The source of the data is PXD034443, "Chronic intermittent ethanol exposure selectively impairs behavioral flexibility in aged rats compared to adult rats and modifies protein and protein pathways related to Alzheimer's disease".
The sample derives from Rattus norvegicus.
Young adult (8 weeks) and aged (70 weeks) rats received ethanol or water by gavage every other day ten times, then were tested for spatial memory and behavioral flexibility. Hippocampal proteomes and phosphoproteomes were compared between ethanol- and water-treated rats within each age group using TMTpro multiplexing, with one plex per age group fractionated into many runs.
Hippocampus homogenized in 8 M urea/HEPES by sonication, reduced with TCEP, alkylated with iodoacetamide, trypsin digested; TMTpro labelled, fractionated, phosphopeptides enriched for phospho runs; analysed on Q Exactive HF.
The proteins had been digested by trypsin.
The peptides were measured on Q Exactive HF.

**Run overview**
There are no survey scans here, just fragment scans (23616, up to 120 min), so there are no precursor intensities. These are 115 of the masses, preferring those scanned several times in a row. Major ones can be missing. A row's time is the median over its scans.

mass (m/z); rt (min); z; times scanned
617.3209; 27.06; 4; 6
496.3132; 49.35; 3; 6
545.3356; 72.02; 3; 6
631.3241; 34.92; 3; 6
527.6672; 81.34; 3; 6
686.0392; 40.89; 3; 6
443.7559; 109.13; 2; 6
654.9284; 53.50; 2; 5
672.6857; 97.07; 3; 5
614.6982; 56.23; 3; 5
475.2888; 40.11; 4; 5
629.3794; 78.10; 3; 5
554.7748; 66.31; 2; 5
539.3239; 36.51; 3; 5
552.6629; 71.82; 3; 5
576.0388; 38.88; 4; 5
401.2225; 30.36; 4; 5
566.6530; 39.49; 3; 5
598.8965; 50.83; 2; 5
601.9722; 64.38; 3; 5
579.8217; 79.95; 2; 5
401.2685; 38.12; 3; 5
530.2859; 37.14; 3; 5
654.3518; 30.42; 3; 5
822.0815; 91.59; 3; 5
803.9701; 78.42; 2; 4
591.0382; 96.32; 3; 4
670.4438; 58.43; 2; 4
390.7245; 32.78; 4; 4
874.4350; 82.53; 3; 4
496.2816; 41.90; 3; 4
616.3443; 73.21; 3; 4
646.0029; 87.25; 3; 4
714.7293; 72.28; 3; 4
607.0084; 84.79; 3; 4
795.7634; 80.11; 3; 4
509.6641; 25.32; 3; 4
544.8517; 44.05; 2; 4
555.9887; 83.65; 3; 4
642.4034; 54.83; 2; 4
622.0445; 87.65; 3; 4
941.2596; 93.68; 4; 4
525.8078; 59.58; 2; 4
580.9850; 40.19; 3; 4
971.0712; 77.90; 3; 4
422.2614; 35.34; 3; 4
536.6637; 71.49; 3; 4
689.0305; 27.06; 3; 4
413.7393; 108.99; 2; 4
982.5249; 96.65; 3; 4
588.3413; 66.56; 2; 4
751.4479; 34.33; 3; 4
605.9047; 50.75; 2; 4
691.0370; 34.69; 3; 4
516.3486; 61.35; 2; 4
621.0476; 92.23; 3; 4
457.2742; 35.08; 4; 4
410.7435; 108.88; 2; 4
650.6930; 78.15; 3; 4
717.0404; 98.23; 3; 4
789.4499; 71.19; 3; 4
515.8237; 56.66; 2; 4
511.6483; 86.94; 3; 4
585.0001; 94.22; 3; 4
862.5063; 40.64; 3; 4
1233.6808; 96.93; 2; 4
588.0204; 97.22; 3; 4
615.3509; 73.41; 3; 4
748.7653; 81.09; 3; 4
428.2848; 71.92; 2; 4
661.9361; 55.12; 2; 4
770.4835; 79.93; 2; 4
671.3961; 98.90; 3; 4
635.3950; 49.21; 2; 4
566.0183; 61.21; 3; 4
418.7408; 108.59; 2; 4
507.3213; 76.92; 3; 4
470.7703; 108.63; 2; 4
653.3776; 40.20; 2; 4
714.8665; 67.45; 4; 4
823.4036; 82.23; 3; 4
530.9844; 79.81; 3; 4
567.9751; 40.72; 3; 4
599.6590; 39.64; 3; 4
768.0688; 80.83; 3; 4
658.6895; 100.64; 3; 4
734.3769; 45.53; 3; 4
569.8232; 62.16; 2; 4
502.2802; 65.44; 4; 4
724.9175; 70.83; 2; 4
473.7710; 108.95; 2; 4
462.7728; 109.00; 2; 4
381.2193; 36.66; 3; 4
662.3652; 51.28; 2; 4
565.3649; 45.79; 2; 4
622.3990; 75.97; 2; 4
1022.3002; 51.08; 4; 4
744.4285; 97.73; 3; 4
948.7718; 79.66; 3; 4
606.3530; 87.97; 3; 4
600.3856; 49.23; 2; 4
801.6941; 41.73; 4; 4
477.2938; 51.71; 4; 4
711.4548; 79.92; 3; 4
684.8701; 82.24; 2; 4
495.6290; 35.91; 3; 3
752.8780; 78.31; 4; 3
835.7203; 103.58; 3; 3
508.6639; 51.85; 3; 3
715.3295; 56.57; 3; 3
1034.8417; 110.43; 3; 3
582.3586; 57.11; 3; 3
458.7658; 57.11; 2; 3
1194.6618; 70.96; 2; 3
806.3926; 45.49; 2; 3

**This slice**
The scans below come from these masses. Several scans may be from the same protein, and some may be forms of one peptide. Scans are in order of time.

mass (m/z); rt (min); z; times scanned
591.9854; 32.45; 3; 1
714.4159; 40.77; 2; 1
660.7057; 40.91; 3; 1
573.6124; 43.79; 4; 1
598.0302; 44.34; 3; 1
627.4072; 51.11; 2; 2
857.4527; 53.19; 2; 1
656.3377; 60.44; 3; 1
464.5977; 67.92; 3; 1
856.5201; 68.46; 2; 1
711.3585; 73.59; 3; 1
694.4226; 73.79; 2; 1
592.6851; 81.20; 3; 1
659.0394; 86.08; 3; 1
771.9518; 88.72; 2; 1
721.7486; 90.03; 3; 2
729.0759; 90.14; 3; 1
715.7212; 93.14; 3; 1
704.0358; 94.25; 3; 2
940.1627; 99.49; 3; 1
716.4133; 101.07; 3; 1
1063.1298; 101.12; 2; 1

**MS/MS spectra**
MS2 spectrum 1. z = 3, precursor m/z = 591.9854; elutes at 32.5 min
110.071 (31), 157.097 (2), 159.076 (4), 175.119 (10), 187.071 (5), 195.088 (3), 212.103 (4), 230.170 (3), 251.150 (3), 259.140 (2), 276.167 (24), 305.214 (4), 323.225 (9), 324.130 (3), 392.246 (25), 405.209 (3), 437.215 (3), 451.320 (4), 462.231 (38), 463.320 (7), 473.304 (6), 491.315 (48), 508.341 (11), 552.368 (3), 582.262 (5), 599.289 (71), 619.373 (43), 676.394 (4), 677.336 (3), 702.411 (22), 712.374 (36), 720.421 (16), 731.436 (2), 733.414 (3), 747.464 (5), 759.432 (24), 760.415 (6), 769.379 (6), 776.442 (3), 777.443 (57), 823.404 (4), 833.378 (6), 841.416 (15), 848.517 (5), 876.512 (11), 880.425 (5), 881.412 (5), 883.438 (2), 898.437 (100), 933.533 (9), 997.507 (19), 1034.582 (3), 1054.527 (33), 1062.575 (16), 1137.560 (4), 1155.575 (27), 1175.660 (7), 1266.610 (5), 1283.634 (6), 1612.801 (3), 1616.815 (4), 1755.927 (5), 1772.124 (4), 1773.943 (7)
Matches: {"[TMTpro]-SVQTGVGELHGETR": 0.99}
From: Phospholipase D1 (Pld1, P70496)
Ion assignments: 110.07 immonium H | 157.10 internal GV | 159.08 internal TG | 175.12 y1 | 187.07 internal GE | 195.09 internal HG | 251.15 internal LH | 259.14 y2-NH3 | 276.17 y2 | 305.21 whole tag | 324.13 internal HGE | 392.25 b1 | 405.21 y3 | 437.22 internal GELH | 462.23 y4 | 463.32 a2 | 473.30 b2-H2O | 491.32 b2 | 582.26 y5-NH3 | 599.29 y5 | 619.37 b3 | 702.41 b4-H2O | 712.37 y6 | 720.42 b4 | 759.43 b5-H2O | 760.42 b5-NH3 | 777.44 b5 | 823.40 y7-H2O | 841.42 y7 | 848.52 a6 | 876.51 b6 | 880.43 y8-H2O | 881.41 y8-NH3 | 898.44 y8 | 933.53 b7 | 997.51 y9 | 1034.58 a8 | 1054.53 y10 | 1062.58 b8 | 1137.56 y11-H2O | 1155.58 y11 | 1175.66 b9 | 1266.61 y12-NH3 | 1283.63 y12 | 1773.94 p

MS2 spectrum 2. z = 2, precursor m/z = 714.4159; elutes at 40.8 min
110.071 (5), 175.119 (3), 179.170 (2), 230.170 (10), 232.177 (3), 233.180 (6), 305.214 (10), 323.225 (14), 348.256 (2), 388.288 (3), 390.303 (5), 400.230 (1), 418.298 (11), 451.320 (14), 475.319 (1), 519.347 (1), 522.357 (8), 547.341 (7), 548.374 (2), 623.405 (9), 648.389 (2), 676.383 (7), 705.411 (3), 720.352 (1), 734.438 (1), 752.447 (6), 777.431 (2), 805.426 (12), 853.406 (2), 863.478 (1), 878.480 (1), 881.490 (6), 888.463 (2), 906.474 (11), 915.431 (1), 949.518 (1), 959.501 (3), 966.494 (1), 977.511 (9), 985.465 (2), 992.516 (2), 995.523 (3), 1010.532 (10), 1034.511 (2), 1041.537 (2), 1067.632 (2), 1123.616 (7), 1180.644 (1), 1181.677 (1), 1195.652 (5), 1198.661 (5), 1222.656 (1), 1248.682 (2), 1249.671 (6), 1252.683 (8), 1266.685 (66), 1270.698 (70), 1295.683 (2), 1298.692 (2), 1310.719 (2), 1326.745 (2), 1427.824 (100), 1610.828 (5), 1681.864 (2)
Matches: {"[TMTpro]-LEEETAK[TMTpro]": 0.99}
From: Peptide chain release factor 1-like, mitochondrial (Mtrf1l, Q4V7E5)
Ion assignments: 305.21 whole tag | 390.30 a1 | 418.30 b1 | 451.32 y1 | 519.35 a2 | 522.36 y2 | 547.34 b2 | 623.41 y3 | 648.39 a3 | 676.38 b3 | 705.41 p-H2O 2+ | 734.44 y4-H2O | 752.45 y4 | 777.43 a4 | 805.43 b4 | 863.48 y5-H2O | 878.48 a5 | 881.49 y5 | 888.46 b5-H2O | 906.47 b5 | 949.52 a6 | 959.50 b6-H2O | 977.51 b6 | 992.52 y6-H2O | 1010.53 y6 | 1427.82 p

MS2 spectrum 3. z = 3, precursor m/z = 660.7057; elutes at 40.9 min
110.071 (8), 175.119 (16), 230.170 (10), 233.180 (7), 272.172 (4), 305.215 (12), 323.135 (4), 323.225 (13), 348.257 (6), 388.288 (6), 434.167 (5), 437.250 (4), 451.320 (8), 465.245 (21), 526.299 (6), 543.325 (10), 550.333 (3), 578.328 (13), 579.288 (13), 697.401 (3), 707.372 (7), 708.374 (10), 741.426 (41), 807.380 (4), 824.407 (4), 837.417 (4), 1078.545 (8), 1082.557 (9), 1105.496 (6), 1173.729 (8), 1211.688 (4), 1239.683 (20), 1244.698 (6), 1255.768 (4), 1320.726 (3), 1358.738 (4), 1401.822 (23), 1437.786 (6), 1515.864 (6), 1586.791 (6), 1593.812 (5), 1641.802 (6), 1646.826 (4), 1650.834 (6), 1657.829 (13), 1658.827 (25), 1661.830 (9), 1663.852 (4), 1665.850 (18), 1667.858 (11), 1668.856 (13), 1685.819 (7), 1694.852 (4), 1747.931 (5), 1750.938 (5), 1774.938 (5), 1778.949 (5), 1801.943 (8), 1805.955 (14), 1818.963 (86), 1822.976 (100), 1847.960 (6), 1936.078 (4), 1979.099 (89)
Matches: {"[TMTpro]-C[Carbamidomethyl]NPMK[TMTpro]PTPGTLR": 0.99}
From: Endosome-lysosome associated apoptosis and autophagy regulator 1 (Elapor1, F1MAB2)
Ion assignments: 175.12 y1 | 305.22 whole tag | 437.25 a1 | 465.25 b1 | 526.30 y5-NH3 | 543.33 y5 | 579.29 b2 | 741.43 y7 | 807.38 b4 | 1173.73 y8 | 1211.69 a5 | 1239.68 b5 | 1401.82 y10 | 1437.79 b7 | 1515.86 y11

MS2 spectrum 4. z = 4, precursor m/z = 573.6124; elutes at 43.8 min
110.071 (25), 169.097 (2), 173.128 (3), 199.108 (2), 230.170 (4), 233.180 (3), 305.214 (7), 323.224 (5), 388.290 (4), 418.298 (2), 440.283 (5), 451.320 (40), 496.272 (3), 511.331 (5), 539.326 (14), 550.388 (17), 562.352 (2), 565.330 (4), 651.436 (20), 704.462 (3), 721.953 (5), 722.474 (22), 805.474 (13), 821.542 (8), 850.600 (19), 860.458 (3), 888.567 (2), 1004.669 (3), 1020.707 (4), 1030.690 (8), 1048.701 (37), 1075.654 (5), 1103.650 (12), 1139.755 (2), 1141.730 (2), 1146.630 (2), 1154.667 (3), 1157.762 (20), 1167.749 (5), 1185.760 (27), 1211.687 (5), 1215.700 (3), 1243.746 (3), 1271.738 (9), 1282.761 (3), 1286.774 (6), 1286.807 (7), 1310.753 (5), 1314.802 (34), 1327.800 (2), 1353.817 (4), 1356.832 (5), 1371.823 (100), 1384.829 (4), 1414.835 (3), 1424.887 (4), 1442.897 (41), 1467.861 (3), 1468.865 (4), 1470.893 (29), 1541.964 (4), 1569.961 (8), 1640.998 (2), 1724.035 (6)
Matches: {"[TMTpro]-LK[TMTpro]PTHEGVVATVK[TMTpro]": 0.99}
From: Nuclear receptor co-repressor 2 (Ncor2, A0A0G2JU91)
Ion assignments: 110.07 immonium H | 199.11 internal PT | 305.21 whole tag | 418.30 b1 | 451.32 y1 | 550.39 y2 | 651.44 y3 | 704.46 y4-H2O | 722.47 y4 | 821.54 y5 | 850.60 b2 | 1020.71 a4 | 1030.69 b4-H2O | 1048.70 b4 | 1157.76 a5 | 1167.75 b5-H2O | 1185.76 b5 | 1286.81 a6 | 1314.80 b6 | 1353.82 b7-H2O | 1371.82 b7 | 1442.90 a8 | 1470.89 b8 | 1541.96 a9 | 1569.96 b9 | 1641.00 b10 | 1724.04 b11-H2O

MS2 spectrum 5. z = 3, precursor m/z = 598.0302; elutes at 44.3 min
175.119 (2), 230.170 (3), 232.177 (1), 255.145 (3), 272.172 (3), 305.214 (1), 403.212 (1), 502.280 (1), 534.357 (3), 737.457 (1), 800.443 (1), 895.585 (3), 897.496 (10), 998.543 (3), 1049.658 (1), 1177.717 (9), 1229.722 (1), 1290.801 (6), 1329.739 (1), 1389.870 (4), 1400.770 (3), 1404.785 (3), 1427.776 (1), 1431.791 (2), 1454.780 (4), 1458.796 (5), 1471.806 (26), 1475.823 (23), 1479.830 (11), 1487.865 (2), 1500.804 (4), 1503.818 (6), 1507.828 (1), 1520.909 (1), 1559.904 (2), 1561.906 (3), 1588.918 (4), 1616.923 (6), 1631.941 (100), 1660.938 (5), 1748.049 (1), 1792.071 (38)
Matches: {"[TMTpro]-GK[TMTpro]TPGQIVMPR": 0.99}
From: Inosine triphosphate pyrophosphatase (Itpa, D3ZW55)
Ion assignments: 175.12 y1 | 255.15 y2-NH3 | 272.17 y2 | 305.21 whole tag | 403.21 y3 | 502.28 y4 | 800.44 y7 | 895.59 b3 | 897.50 y8 | 998.54 y9 | 1049.66 b5 | 1177.72 b6 | 1290.80 b7 | 1389.87 b8 | 1520.91 b9 | 1792.07 p

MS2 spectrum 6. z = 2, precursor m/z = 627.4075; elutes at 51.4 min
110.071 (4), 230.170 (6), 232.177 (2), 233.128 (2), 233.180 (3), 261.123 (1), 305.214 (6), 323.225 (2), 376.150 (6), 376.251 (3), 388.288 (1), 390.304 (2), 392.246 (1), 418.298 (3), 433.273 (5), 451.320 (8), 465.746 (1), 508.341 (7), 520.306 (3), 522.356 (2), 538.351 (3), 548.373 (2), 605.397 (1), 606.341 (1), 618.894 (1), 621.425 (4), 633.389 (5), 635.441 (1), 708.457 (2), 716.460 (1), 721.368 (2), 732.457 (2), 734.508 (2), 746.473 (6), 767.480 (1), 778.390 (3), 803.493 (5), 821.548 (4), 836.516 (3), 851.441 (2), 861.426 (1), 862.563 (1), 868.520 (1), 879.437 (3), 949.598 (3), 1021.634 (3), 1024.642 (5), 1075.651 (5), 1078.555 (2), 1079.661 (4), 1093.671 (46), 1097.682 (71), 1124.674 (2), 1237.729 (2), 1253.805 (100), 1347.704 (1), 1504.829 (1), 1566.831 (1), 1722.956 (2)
Matches: {"[TMTpro]-AVASVAK[TMTpro]": 0.65, "anything else": 0.35}
Ion assignments: 305.21 whole tag | 376.25 b1 | 451.32 y1 | 522.36 y2 | 605.40 a4 | 618.89 p-NH3 2+ | 621.43 y3 | 633.39 b4 | 708.46 y4 | 732.46 b5 | 803.49 b6 | 1253.81 p

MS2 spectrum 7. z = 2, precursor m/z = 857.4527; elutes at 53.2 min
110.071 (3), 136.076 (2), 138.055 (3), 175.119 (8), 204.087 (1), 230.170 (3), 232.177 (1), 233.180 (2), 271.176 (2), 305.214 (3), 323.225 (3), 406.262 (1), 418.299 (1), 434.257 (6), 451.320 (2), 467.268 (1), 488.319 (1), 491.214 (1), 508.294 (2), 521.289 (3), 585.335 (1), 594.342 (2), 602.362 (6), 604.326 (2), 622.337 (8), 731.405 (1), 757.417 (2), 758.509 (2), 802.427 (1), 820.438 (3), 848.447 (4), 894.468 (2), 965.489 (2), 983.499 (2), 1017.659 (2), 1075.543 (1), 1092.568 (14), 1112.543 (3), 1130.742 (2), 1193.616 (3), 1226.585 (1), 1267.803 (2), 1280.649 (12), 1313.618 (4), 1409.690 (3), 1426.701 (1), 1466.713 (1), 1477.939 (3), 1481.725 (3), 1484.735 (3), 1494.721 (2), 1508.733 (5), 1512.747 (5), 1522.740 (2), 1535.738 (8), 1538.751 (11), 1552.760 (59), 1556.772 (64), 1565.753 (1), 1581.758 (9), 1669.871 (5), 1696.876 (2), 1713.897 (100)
Matches: {"[TMTpro]-ESTPTYENSLLR": 0.99}
From: Connector enhancer of kinase suppressor of Ras 2 (Cnksr2, A0ABK0LQ21)
Ion assignments: 136.08 immonium Y | 175.12 y1 | 271.18 y2-NH3 | 305.21 whole tag | 406.26 a1 | 434.26 b1 | 488.32 y4 | 491.21 internal PTYE | 521.29 b2 | 585.34 y5-NH3 | 594.34 a3 | 602.36 y5 | 604.33 b3-H2O | 622.34 b3 | 731.41 y6 | 802.43 b5-H2O | 820.44 b5 | 848.45 p-H2O 2+ | 894.47 y7 | 965.49 b6-H2O | 983.50 b6 | 1075.54 y9-NH3 | 1092.57 y9 | 1112.54 b7 | 1193.62 y10 | 1226.59 b8 | 1280.65 y11 | 1313.62 b9 | 1426.70 b10 | 1713.90 p

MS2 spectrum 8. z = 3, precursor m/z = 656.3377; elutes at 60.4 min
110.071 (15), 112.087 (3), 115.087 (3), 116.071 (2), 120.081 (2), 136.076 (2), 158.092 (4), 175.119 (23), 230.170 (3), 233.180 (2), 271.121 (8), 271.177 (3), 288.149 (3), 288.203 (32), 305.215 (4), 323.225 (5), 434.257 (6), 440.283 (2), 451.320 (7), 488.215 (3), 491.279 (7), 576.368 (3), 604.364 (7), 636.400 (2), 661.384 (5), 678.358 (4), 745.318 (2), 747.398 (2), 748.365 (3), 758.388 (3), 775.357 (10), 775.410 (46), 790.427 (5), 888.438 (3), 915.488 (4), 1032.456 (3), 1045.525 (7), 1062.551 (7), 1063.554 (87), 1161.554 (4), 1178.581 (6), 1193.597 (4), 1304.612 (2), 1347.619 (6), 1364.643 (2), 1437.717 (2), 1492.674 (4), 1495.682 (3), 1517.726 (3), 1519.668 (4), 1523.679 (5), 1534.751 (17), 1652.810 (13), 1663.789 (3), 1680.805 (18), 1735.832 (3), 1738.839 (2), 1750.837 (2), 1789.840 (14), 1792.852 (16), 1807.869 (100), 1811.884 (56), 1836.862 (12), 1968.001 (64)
Matches: {"[TMTpro]-EGLGEDMRPFNELR": 0.99}
From: a variant or close relative of Protein TANC1 (Tanc1, Q6F6B3)
Ion assignments: 112.09 immonium R-NH3 | 120.08 immonium F | 158.09 y1-NH3 | 175.12 y1 | 271.18 y2-NH3 | 288.20 y2 | 305.22 whole tag | 434.26 b1 | 488.22 internal PFNE | 491.28 b2 | 576.37 a3 | 604.36 b3 | 661.38 b4 | 678.36 y5 | 758.39 y6-NH3 | 775.41 y6 | 790.43 b5 | 888.44 b13-NH3 2+ | 1045.53 y8-NH3 | 1062.55 y8

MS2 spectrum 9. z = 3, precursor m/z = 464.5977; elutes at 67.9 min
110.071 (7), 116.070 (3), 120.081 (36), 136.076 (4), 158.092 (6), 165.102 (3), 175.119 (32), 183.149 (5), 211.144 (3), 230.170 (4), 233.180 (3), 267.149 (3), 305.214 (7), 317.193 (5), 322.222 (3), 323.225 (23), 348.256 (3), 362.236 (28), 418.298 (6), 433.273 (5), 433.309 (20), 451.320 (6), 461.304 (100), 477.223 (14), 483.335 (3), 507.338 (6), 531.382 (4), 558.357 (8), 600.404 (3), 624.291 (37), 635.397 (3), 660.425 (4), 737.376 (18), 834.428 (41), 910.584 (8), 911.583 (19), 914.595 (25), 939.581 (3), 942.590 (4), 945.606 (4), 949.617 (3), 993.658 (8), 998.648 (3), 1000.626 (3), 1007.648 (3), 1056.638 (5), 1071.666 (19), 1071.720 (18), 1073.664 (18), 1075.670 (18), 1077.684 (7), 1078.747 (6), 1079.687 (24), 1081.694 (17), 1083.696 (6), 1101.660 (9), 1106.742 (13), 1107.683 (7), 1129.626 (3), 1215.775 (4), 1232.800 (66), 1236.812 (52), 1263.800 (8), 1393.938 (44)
Matches: {"[TMTpro]-GVPPLFC[Carbamidomethyl]AAR": 0.99}
From: Protein TANC1 (Tanc1, Q6F6B3)
Ion assignments: 120.08 immonium F | 158.09 y1-NH3 | 175.12 y1 | 305.21 whole tag | 317.19 y3 | 362.24 b1 | 433.31 a2 | 461.30 b2 | 477.22 y4 | 558.36 b3 | 624.29 y5 | 737.38 y6 | 834.43 y7

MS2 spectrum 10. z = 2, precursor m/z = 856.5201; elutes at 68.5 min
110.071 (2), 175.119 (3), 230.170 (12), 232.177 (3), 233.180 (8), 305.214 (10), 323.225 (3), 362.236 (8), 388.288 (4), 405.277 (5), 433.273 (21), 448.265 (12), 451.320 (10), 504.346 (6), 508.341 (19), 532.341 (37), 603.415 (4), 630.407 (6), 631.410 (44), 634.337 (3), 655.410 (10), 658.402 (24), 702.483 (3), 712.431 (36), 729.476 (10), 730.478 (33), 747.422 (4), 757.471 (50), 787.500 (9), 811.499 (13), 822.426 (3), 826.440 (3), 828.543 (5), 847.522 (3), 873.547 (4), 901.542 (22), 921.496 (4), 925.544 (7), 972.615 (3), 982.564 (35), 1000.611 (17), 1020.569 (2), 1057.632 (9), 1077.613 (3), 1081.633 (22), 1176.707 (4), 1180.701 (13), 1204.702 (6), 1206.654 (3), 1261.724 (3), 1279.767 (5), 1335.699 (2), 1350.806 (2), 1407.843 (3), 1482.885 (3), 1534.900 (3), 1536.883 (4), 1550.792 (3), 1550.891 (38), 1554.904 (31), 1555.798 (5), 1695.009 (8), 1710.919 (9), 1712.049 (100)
Matches: {"[TMTpro]-GAVVVGNVGFGK[TMTpro]": 0.99}
From: Protein TANC1 (Tanc1, Q6F6B3)
Ion assignments: 305.21 whole tag | 362.24 b1 | 405.28 a2 | 433.27 b2 | 451.32 y1 | 504.35 a3 | 508.34 y2 | 532.34 b3 | 603.42 a4 | 631.41 b4 | 655.41 y3 | 702.48 a5 | 712.43 y4 | 730.48 b5 | 787.50 b6 | 811.50 y5 | 847.52 p-H2O 2+ | 873.55 a7 | 901.54 b7 | 925.54 y6 | 972.62 a8 | 982.56 y7 | 1000.61 b8 | 1057.63 b9 | 1081.63 y8 | 1176.71 a10 | 1180.70 y9 | 1204.70 b10 | 1261.72 b11 | 1279.77 y10 | 1350.81 y11

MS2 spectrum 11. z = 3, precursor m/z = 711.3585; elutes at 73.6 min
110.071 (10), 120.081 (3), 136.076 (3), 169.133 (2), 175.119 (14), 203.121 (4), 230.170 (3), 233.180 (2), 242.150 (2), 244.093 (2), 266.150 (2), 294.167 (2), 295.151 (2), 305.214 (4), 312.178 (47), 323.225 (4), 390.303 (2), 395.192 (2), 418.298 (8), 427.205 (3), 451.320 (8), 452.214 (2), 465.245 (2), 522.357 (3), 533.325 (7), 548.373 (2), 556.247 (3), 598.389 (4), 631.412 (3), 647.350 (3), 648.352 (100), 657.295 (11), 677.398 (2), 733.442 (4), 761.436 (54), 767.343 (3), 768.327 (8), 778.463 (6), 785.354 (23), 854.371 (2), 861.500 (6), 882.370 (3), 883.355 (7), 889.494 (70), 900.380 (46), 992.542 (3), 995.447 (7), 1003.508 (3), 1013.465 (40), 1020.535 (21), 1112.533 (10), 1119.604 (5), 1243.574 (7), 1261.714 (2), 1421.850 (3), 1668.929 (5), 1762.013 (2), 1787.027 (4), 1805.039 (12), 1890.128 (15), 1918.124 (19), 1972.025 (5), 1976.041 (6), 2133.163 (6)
Matches: {"[TMTpro]-IDDLQMVLN[Deamidated]QTEDHR": 0.99}
From: V-type proton ATPase 116 kDa subunit a 1 (Atp6v0a1, P25286)
Ion assignments: 110.07 immonium H | 175.12 y1 | 242.15 internal LQ | 244.09 internal N[Deamidated]Q | 294.17 y2-H2O | 295.15 y2-NH3 | 305.21 whole tag | 312.18 y2 | 390.30 a1 | 418.30 b1 | 427.21 y3 | 533.33 b2 | 556.25 y4 | 648.35 b3 | 657.30 y5 | 733.44 a4 | 761.44 b4 | 767.34 y6-H2O | 768.33 y6-NH3 | 785.35 y6 | 861.50 a5 | 882.37 y7-H2O | 883.36 y7-NH3 | 889.49 b5 | 900.38 y7 | 992.54 a6 | 995.45 y8-H2O | 1003.51 b6-NH3 | 1013.47 y8 | 1020.54 b6 | 1112.53 y9 | 1119.60 b7 | 1243.57 y10

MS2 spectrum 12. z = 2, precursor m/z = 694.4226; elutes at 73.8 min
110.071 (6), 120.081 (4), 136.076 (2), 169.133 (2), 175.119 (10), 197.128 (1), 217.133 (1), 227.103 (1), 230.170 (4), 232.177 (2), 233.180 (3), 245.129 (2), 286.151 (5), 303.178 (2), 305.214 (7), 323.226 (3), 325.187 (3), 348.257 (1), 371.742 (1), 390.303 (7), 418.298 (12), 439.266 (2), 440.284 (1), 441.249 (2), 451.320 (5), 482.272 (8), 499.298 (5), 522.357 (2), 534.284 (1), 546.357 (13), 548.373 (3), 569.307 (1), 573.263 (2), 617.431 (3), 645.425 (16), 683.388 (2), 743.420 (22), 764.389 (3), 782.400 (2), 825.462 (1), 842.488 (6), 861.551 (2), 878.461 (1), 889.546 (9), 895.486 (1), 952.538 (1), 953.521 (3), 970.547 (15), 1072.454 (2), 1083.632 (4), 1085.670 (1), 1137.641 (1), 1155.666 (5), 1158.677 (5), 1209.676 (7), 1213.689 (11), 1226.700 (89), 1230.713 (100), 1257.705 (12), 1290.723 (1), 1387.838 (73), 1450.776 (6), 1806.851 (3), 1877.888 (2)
Matches: {"[TMTpro]-IQVPFPVQR": 0.99}
From: E3 ubiquitin-protein ligase AMFR (Amfr, A0A0G2K437)
Ion assignments: 120.08 immonium F | 175.12 y1 | 286.15 y2-NH3 | 303.18 y2 | 305.21 whole tag | 325.19 internal QVP | 390.30 a1 | 418.30 b1 | 441.25 internal VPFP | 482.27 y4-NH3 | 499.30 y4 | 546.36 b2 | 569.31 internal PFPVQ | 617.43 a3 | 645.43 b3 | 743.42 y6 | 825.46 y7-NH3 | 842.49 y7 | 861.55 a5 | 889.55 b5 | 953.52 y8-NH3 | 970.55 y8 | 1085.67 b7 | 1387.84 p

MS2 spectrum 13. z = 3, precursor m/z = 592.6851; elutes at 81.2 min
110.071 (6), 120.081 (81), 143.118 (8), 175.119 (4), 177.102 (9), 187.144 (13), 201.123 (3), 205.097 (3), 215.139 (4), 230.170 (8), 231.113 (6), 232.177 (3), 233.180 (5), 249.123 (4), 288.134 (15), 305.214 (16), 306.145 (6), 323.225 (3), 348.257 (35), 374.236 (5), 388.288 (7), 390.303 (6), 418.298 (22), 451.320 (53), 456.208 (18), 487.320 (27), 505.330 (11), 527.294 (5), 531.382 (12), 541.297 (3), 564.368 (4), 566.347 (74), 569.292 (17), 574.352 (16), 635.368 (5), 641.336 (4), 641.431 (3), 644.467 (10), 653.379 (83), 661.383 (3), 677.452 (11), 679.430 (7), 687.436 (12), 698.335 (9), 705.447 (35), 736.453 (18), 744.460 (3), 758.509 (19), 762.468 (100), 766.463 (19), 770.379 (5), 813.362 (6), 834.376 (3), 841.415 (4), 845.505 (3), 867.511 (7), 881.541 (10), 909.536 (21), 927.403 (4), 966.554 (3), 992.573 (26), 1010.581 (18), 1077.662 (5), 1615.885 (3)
Matches: {"[TMTpro]-ISSIGFTLSDK[TMTpro]": 0.99}
From: Complex I intermediate-associated protein 30, mitochondrial (Ndufaf1, A6HPG9)
Ion assignments: 120.08 immonium F | 177.10 internal GF-CO | 187.14 internal TL-CO | 201.12 internal SI | 205.10 internal GF | 215.14 internal TL | 231.11 internal FT-H2O | 249.12 internal FT | 288.13 internal GFT-H2O | 305.21 whole tag | 306.15 internal GFT | 390.30 a1 | 418.30 b1 | 451.32 y1 | 487.32 b2-H2O | 505.33 b2 | 527.29 y7-H2O 2+ | 564.37 a3 | 566.35 y2 | 574.35 b3-H2O | 635.37 y3-H2O | 653.38 y3 | 677.45 a4 | 687.44 b4-H2O | 705.45 b4 | 744.46 b5-H2O | 762.47 b5 | 766.46 y4 | 867.51 y5 | 881.54 a6 | 909.54 b6 | 992.57 b7-H2O | 1010.58 b7

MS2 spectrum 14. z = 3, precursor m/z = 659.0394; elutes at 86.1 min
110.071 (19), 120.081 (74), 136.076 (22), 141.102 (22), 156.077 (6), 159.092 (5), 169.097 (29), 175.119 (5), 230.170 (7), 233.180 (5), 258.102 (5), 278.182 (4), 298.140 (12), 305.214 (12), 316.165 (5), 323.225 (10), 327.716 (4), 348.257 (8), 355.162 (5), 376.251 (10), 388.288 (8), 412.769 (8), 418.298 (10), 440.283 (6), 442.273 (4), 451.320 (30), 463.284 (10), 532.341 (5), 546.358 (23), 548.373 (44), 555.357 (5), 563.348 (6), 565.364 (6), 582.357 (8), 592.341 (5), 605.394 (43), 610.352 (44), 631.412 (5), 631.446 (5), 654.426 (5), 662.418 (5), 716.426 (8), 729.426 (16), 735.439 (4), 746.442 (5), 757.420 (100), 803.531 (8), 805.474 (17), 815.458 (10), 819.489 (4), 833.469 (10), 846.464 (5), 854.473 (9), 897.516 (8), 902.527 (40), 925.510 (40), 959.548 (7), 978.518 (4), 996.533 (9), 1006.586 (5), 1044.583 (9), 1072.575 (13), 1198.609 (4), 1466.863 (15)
Matches: {"[TMTpro]-ASFFPAFPAEGPK[TMTpro] as its M+1 isotope": 0.99}
From: Nuclear receptor co-repressor 2 (Ncor2, A0A0G2JU91)
Ion assignments: 120.08 immonium F | 141.10 internal PA-CO | 169.10 internal PA | 298.14 internal PAE | 305.21 whole tag | 316.17 internal FPA | 348.26 a1 | 355.16 internal PAEG | 376.25 b1 | 451.32 y1 | 463.28 b2 | 548.37 y2 | 582.36 a3 | 592.34 b3-H2O | 605.39 y3 | 610.35 b3 | 716.43 y4-H2O | 729.43 a4 | 757.42 b4 | 805.47 y5 | 854.47 b5 | 897.52 a6 | 902.53 y6 | 925.51 b6 | 1044.58 a7 | 1072.58 b7

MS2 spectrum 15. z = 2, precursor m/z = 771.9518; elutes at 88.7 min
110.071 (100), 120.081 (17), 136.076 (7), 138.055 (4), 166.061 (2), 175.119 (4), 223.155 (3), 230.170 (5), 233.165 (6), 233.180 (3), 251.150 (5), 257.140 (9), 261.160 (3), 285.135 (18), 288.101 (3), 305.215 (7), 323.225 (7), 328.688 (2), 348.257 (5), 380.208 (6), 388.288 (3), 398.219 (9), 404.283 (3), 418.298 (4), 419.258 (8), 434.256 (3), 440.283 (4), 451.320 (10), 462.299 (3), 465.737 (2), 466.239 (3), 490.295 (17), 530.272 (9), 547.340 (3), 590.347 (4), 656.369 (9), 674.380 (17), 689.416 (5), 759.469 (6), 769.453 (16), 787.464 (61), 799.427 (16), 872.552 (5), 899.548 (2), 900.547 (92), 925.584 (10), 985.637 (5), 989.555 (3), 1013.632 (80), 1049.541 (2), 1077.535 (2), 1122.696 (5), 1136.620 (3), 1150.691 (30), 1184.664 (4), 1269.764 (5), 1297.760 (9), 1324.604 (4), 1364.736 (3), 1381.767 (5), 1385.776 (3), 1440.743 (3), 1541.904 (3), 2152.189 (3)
Matches: {"[TMTpro]-NAPSLLIHFIN": 0.99}
From: V-type proton ATPase 116 kDa subunit a 1 (Atp6v0a1, P25286)
Ion assignments: 110.07 immonium H | 120.08 immonium F | 223.16 internal IH-CO | 233.17 internal FI-CO | 251.15 internal IH | 257.14 internal HF-CO | 261.16 internal FI | 285.14 internal HF | 305.22 whole tag | 398.22 internal IHF | 419.26 b1 | 462.30 a2 | 490.30 b2 | 530.27 y4 | 656.37 b4-H2O | 674.38 b4 | 759.47 a5 | 769.45 b5-H2O | 787.46 b5 | 872.55 a6 | 900.55 b6 | 985.64 a7 | 1013.63 b7 | 1122.70 a8 | 1150.69 b8 | 1269.76 a9 | 1297.76 b9

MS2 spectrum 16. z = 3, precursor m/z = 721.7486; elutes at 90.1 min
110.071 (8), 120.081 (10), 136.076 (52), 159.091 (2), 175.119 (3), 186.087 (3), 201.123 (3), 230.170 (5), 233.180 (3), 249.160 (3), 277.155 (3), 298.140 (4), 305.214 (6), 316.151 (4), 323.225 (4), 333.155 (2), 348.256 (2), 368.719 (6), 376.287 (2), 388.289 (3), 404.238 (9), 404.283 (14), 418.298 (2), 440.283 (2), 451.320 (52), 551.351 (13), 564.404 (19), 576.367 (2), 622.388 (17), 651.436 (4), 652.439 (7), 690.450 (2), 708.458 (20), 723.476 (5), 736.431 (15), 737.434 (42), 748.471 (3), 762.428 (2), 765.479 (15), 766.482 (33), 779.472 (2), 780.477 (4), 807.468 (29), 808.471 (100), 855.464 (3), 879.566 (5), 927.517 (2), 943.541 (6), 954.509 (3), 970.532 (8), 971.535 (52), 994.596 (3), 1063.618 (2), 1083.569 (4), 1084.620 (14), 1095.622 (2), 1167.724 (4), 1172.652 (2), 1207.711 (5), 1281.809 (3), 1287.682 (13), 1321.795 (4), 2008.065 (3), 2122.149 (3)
Matches: {"[TMTpro]-VFANAYLSDLGGSIK[TMTpro]": 0.99}
From: Aldehyde dehydrogenase 1A1 (Aldh1a1, P51647)
Ion assignments: 120.08 immonium F | 136.08 immonium Y | 186.09 internal AN | 201.12 internal LS | 249.16 internal YL-CO | 277.16 internal YL | 298.14 internal LSD-H2O | 305.21 whole tag | 316.15 internal LSD | 333.16 internal FAN | 376.29 a1 | 404.28 b1 | 451.32 y1 | 551.35 b2 | 564.40 y2 | 622.39 b3 | 651.44 y3 | 690.45 y4-H2O | 708.46 y4 | 736.43 b4 | 762.43 y12-H2O 2+ | 765.48 y5 | 779.47 a5 | 807.47 b5 | 970.53 b6

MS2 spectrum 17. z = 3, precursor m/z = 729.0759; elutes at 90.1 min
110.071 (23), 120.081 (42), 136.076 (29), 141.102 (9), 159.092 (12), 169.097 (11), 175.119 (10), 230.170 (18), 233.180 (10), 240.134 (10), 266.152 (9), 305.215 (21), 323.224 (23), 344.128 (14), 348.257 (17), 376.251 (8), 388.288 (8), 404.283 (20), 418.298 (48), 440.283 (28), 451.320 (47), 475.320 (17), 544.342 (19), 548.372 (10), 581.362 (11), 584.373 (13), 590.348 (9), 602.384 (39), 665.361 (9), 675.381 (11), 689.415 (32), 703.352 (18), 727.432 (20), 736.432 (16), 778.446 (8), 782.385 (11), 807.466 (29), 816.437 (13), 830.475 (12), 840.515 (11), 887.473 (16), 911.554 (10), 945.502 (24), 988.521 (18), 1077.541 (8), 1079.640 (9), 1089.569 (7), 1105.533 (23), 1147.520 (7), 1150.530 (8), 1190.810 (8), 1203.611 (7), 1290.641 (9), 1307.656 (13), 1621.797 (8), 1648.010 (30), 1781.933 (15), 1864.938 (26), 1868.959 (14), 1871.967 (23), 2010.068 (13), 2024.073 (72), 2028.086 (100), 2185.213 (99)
Matches: {"[TMTpro]-VFANAYLSDLGGSIK[TMTpro] plus a sodium ion in place of a proton (+21.982 Da), site not determined": 0.40, "anything else": 0.60}
From: Aldehyde dehydrogenase 1A1 (Aldh1a1, P51647), if the peptide is right
Ion assignments: 120.08 immonium F | 136.08 immonium Y | 305.22 whole tag | 404.28 b1 | 451.32 y1 | 736.43 b4 | 807.47 b5 | 1290.64 b9-NH3 | 1307.66 b9 | 1781.93 y14 | 2185.21 p

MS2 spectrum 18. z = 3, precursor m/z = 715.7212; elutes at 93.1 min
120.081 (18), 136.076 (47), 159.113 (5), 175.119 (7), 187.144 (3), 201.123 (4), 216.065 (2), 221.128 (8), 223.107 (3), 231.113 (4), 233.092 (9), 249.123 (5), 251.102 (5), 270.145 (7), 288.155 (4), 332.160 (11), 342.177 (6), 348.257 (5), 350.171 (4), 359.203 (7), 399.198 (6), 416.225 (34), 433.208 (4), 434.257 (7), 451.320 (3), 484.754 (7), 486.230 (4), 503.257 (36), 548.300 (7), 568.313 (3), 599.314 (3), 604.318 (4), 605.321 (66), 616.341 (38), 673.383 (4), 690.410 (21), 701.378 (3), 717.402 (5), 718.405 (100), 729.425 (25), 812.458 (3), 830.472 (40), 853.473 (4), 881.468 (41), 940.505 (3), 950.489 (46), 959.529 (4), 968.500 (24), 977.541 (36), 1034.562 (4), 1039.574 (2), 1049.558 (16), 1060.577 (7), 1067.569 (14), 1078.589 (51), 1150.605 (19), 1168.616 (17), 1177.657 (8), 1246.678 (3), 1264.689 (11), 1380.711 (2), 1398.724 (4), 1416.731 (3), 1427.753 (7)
Matches: {"[TMTpro]-ENGIYSVTFTLLSGPSR": 0.99}
From: BR serine/threonine kinase 2 (Brsk2, A0A8I6ABA6)
Ion assignments: 120.08 immonium F | 136.08 immonium Y | 175.12 y1 | 201.12 internal VT | 221.13 internal TF-CO | 223.11 internal YS-CO | 231.11 internal TF-H2O | 233.09 internal YS-H2O | 249.12 internal TF | 251.10 internal YS | 270.15 internal SVT-H2O | 288.16 internal SVT | 332.16 internal YSV-H2O | 342.18 y3-NH3 | 350.17 internal YSV | 359.20 y3 | 399.20 y4-NH3 | 416.23 y4 | 434.26 b1 | 486.23 y5-NH3 | 503.26 y5 | 548.30 b2 | 599.31 y6-NH3 | 605.32 b3 | 616.34 y6 | 690.41 a4 | 701.38 b4-NH3 | 718.41 b4 | 729.43 y7 | 812.46 y8-H2O | 830.47 y8 | 853.47 a5 | 881.47 b5 | 940.51 a6 | 950.49 b6-H2O | 959.53 y9-H2O | 968.50 b6 | 977.54 y9 | 1039.57 a7 | 1049.56 b7-H2O | 1060.58 y10-H2O | 1067.57 b7 | 1078.59 y10 | 1150.61 b8-H2O | 1168.62 b8 | 1177.66 y11 | 1246.68 y12-H2O | 1264.69 y12 | 1398.72 b10-H2O | 1416.73 b10 | 1427.75 y13

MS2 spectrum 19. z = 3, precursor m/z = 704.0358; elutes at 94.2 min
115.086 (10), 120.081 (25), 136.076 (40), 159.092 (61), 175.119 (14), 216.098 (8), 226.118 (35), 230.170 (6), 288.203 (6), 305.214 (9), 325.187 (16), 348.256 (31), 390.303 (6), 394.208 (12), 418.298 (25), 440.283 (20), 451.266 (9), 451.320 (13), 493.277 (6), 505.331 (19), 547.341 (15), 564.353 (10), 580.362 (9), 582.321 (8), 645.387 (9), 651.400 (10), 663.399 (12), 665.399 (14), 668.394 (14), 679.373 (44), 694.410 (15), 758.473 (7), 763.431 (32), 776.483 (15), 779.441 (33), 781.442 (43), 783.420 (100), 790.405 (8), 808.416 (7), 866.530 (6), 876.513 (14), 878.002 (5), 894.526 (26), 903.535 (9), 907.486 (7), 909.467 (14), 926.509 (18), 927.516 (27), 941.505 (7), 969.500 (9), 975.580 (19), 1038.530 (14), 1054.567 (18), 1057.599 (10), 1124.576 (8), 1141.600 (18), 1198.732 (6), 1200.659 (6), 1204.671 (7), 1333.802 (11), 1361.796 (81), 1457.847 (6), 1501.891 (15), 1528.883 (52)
Matches: {"[TMTpro]-LSYDWSQFNTLYLR": 0.99}
From: Complex I intermediate-associated protein 30, mitochondrial (Ndufaf1, A6HPG9)
Ion assignments: 120.08 immonium F | 136.08 immonium Y | 159.09 immonium W | 175.12 y1 | 288.20 y2 | 305.21 whole tag | 390.30 a1 | 418.30 b1 | 451.27 y3 | 505.33 b2 | 564.35 y4 | 665.40 y5 | 668.39 b3 | 779.44 y6 | 783.42 b4 | 926.51 y7 | 941.51 a5 | 969.50 b5 | 1038.53 b6-H2O | 1054.57 y8 | 1124.58 y9-NH3 | 1141.60 y9

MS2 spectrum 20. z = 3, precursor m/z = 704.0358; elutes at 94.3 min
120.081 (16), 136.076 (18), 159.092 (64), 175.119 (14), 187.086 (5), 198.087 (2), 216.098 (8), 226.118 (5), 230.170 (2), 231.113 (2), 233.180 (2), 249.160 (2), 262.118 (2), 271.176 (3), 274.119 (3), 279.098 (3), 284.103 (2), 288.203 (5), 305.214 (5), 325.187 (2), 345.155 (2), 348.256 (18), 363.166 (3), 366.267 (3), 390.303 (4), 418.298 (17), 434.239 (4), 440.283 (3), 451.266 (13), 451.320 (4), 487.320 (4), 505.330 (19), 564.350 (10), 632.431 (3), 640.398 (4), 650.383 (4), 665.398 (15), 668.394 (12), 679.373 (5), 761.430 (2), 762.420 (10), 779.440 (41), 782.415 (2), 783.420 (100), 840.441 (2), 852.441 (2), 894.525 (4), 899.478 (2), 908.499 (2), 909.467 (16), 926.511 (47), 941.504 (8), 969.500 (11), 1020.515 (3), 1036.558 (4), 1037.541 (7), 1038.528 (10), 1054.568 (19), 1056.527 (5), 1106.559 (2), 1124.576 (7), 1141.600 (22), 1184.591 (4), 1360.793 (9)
The same precursor as scan 19 and at about the same time. Recurring here: that scan's y2, y3, y4, y5, y6, y7, y8 and y9.
Matches: {"[TMTpro]-LSYDWSQFNTLYLR": 0.99}
From: Complex I intermediate-associated protein 30, mitochondrial (Ndufaf1, A6HPG9)
Ion assignments: 120.08 immonium F | 136.08 immonium Y | 159.09 immonium W | 175.12 y1 | 198.09 internal SQ-H2O | 216.10 internal SQ | 262.12 internal FN | 271.18 y2-NH3 | 274.12 internal WS | 279.10 internal YD | 288.20 y2 | 305.21 whole tag | 345.16 internal SQF-H2O | 363.17 internal SQF | 390.30 a1 | 418.30 b1 | 434.24 y3-NH3 | 451.27 y3 | 487.32 b2-H2O | 505.33 b2 | 564.35 y4 | 640.40 a3 | 650.38 b3-H2O | 665.40 y5 | 668.39 b3 | 761.43 y6-H2O | 762.42 y6-NH3 | 779.44 y6 | 783.42 b4 | 908.50 y7-H2O | 926.51 y7 | 941.50 a5 | 969.50 b5 | 1036.56 y8-H2O | 1037.54 y8-NH3 | 1038.53 b6-H2O | 1054.57 y8 | 1056.53 b6 | 1124.58 y9-NH3 | 1141.60 y9 | 1184.59 b7

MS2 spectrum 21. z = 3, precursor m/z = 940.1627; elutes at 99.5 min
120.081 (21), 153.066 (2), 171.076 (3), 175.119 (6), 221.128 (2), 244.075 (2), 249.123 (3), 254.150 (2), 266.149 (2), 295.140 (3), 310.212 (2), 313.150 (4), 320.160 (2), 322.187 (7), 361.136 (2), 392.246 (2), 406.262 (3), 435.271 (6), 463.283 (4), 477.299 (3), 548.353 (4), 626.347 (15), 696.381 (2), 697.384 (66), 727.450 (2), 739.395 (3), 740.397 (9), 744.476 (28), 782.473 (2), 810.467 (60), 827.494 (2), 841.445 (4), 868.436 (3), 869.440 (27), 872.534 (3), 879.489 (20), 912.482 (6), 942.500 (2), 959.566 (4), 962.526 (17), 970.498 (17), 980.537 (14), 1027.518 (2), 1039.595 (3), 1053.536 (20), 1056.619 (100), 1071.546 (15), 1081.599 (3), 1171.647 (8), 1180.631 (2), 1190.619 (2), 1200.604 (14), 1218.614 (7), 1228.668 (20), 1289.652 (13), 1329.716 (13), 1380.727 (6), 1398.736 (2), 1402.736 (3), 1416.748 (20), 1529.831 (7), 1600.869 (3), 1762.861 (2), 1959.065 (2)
Matches: {"[TMTpro]-SAYALC[Carbamidomethyl]TFALSTGDPSQPVLLFR": 0.99}
From: Inosine triphosphate pyrophosphatase (Itpa, D3ZW55)
Ion assignments: 120.08 immonium F | 175.12 y1 | 221.13 internal TF-CO | 249.12 internal TF | 295.14 internal PSQ-H2O | 310.21 internal PVL | 313.15 internal PSQ | 320.16 internal TFA | 322.19 y2 | 361.14 internal STGD | 392.25 b1 | 435.27 y3 | 463.28 b2 | 548.35 y4 | 626.35 b3 | 697.38 b4 | 727.45 y6-NH3 | 744.48 y6 | 782.47 a5 | 810.47 b5 | 872.53 y7 | 942.50 a6 | 959.57 y8 | 970.50 b6 | 1039.60 y9-NH3 | 1053.54 b7-H2O | 1056.62 y9 | 1071.55 b7 | 1171.65 y10 | 1190.62 a8 | 1200.60 b8-H2O | 1218.61 b8 | 1228.67 y11 | 1289.65 b9 | 1329.72 y12 | 1398.74 y13-H2O | 1402.74 b10 | 1416.75 y13 | 1529.83 y14 | 1600.87 y15 | 1762.86 b14

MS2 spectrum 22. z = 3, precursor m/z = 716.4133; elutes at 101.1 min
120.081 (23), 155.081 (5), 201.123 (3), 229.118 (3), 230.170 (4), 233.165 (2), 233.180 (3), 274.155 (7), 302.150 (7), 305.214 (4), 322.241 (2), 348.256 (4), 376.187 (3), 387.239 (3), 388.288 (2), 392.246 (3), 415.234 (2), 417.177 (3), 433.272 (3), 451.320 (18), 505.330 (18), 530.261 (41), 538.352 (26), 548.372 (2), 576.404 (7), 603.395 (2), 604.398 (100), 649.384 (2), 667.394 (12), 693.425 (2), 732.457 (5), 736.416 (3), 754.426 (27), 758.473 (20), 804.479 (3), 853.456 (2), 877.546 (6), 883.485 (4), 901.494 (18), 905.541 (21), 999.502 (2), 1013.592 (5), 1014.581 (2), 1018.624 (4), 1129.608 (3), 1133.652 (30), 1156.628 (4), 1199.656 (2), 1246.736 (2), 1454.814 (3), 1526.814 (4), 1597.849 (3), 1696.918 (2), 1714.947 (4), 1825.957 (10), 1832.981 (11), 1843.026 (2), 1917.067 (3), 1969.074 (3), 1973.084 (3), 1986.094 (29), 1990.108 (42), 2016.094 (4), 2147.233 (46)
Matches: {"[TMTpro]-QFLAALADLQEAVK[TMTpro] plus a sodium ion in place of a proton (+21.982 Da), site not determined": 0.90}
From: Protein TANC1 (Tanc1, Q6F6B3)
Ion assignments: 120.08 immonium F | 305.21 whole tag | 433.27 b1 | 451.32 y1 | 604.40 y3-NH3 | 693.43 b3 | 732.46 y4-H2O | 1156.63 b8 | 1199.66 y8 | 1454.81 y11 | 1526.81 b11 | 1597.85 b12 | 1696.92 b13 | 2147.23 p

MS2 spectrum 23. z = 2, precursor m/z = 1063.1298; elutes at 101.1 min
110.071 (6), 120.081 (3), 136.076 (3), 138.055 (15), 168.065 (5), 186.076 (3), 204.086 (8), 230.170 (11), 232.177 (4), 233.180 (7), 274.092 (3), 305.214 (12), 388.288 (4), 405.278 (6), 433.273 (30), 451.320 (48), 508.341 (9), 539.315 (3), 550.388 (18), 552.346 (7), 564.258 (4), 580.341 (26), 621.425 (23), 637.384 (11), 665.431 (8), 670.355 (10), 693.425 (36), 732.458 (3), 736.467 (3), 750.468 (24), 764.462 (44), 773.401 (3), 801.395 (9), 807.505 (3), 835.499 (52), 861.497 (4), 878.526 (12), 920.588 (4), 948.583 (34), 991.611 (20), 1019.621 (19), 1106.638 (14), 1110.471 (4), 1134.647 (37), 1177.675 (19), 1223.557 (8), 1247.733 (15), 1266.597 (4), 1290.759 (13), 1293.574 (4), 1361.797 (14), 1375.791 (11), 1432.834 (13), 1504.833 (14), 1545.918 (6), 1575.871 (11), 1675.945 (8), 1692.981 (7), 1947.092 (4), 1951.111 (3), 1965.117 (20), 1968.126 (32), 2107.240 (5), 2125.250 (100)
Relative to scan 22, the neutral mass is about 21.97 Da lighter. Shared peaks include that scan's b1, b3 and y1. Moved by the same mass: that scan's b8 to 1134.65, b11 to 1504.83, b12 to 1575.87, y8 to 1177.68, y11 to 1432.83.
Matches: {"[TMTpro]-QFLAALADLQEAVK[TMTpro]": 0.99}
From: Protein TANC1 (Tanc1, Q6F6B3)
Ion assignments: 120.08 immonium F | 305.21 whole tag | 405.28 a1 | 433.27 b1 | 451.32 y1 | 550.39 y2 | 552.35 a2 | 580.34 b2 | 621.43 y3 | 665.43 a3 | 693.43 b3 | 732.46 y4-H2O | 736.47 a4 | 750.47 y4 | 764.46 b4 | 807.51 a5 | 835.50 b5 | 861.50 y5-NH3 | 878.53 y5 | 920.59 a6 | 948.58 b6 | 991.61 y6 | 1019.62 b7 | 1106.64 y7 | 1134.65 b8 | 1177.68 y8 | 1247.73 b9 | 1290.76 y9 | 1361.80 y10 | 1375.79 b10 | 1432.83 y11 | 1504.83 b11 | 1545.92 y12 | 1575.87 b12 | 1675.95 y13-NH3 | 1692.98 y13 | 2125.25 p

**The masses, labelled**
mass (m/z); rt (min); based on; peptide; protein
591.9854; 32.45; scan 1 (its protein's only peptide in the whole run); [TMTpro]-SVQTGVGELHGETR; Pld1 (rests on one peptide)
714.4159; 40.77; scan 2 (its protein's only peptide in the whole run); [TMTpro]-LEEETAK[TMTpro]; Mtrf1l (rests on one peptide)
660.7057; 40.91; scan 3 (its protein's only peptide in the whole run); [TMTpro]-C[Carbamidomethyl]NPMK[TMTpro]PTPGTLR; Elapor1 (rests on one peptide)
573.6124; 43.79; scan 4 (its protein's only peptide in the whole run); [TMTpro]-LK[TMTpro]PTHEGVVATVK[TMTpro]; Ncor2 (rests on one peptide)
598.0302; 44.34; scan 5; [TMTpro]-GK[TMTpro]TPGQIVMPR; Itpa
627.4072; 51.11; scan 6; [TMTpro]-AVASVAK[TMTpro] (uncertain); -
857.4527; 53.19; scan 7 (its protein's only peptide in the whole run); [TMTpro]-ESTPTYENSLLR; Cnksr2 (rests on one peptide)
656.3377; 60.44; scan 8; [TMTpro]-EGLGEDMRPFNELR; a variant or close relative of Tanc1
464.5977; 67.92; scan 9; [TMTpro]-GVPPLFC[Carbamidomethyl]AAR; Tanc1
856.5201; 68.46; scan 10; [TMTpro]-GAVVVGNVGFGK[TMTpro]; Tanc1
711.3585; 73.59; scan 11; [TMTpro]-IDDLQMVLN[Deamidated]QTEDHR; Atp6v0a1
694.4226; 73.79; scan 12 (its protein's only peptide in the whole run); [TMTpro]-IQVPFPVQR; Amfr (rests on one peptide)
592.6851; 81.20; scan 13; [TMTpro]-ISSIGFTLSDK[TMTpro]; Ndufaf1
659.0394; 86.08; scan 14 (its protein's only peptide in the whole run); [TMTpro]-ASFFPAFPAEGPK[TMTpro] as its M+1 isotope; Ncor2 (rests on one peptide)
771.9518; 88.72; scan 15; [TMTpro]-NAPSLLIHFIN; Atp6v0a1
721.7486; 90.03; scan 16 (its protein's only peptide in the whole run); [TMTpro]-VFANAYLSDLGGSIK[TMTpro]; Aldh1a1 (rests on one peptide)
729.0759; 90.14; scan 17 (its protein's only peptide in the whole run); [TMTpro]-VFANAYLSDLGGSIK[TMTpro], carrying a sodium ion in place of a proton (+21.982 Da) at an undetermined site (only a guess); Aldh1a1, if the peptide is right (rests on one peptide)
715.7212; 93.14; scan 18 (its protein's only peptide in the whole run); [TMTpro]-ENGIYSVTFTLLSGPSR; Brsk2 (rests on one peptide)
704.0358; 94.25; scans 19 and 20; [TMTpro]-LSYDWSQFNTLYLR; Ndufaf1
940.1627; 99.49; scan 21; [TMTpro]-SAYALC[Carbamidomethyl]TFALSTGDPSQPVLLFR; Itpa
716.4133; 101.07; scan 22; [TMTpro]-QFLAALADLQEAVK[TMTpro] and a sodium ion in place of a proton (+21.982 Da), position not fixed by the fragments; Tanc1
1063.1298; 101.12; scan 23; [TMTpro]-QFLAALADLQEAVK[TMTpro]; Tanc1

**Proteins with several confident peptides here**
- Scans 4 and 14: 2 peptides of Nuclear receptor co-repressor 2 (Ncor2, A0A0G2JU91). These scans cover residues 1040-1052 and 1417-1429 of its 2546 residues.
- Scans 5 and 21: 2 peptides of Inosine triphosphate pyrophosphatase (Itpa, D3ZW55). These scans cover residues 111-144 of its 198 residues.
- Scans 8, 9, 10, 22 and 23: 4 peptides of Protein TANC1 (Tanc1, Q6F6B3) or of its close relatives.
- Scans 11 and 15: 2 peptides of V-type proton ATPase 116 kDa subunit a 1 (Atp6v0a1, P25286). These scans cover residues 265-279 and 605-615 of its 838 residues.
- Scans 13, 19 and 20: 2 peptides of Complex I intermediate-associated protein 30, mitochondrial (Ndufaf1, A6HPG9). These scans cover residues 199-212 and 280-290 of its 328 residues.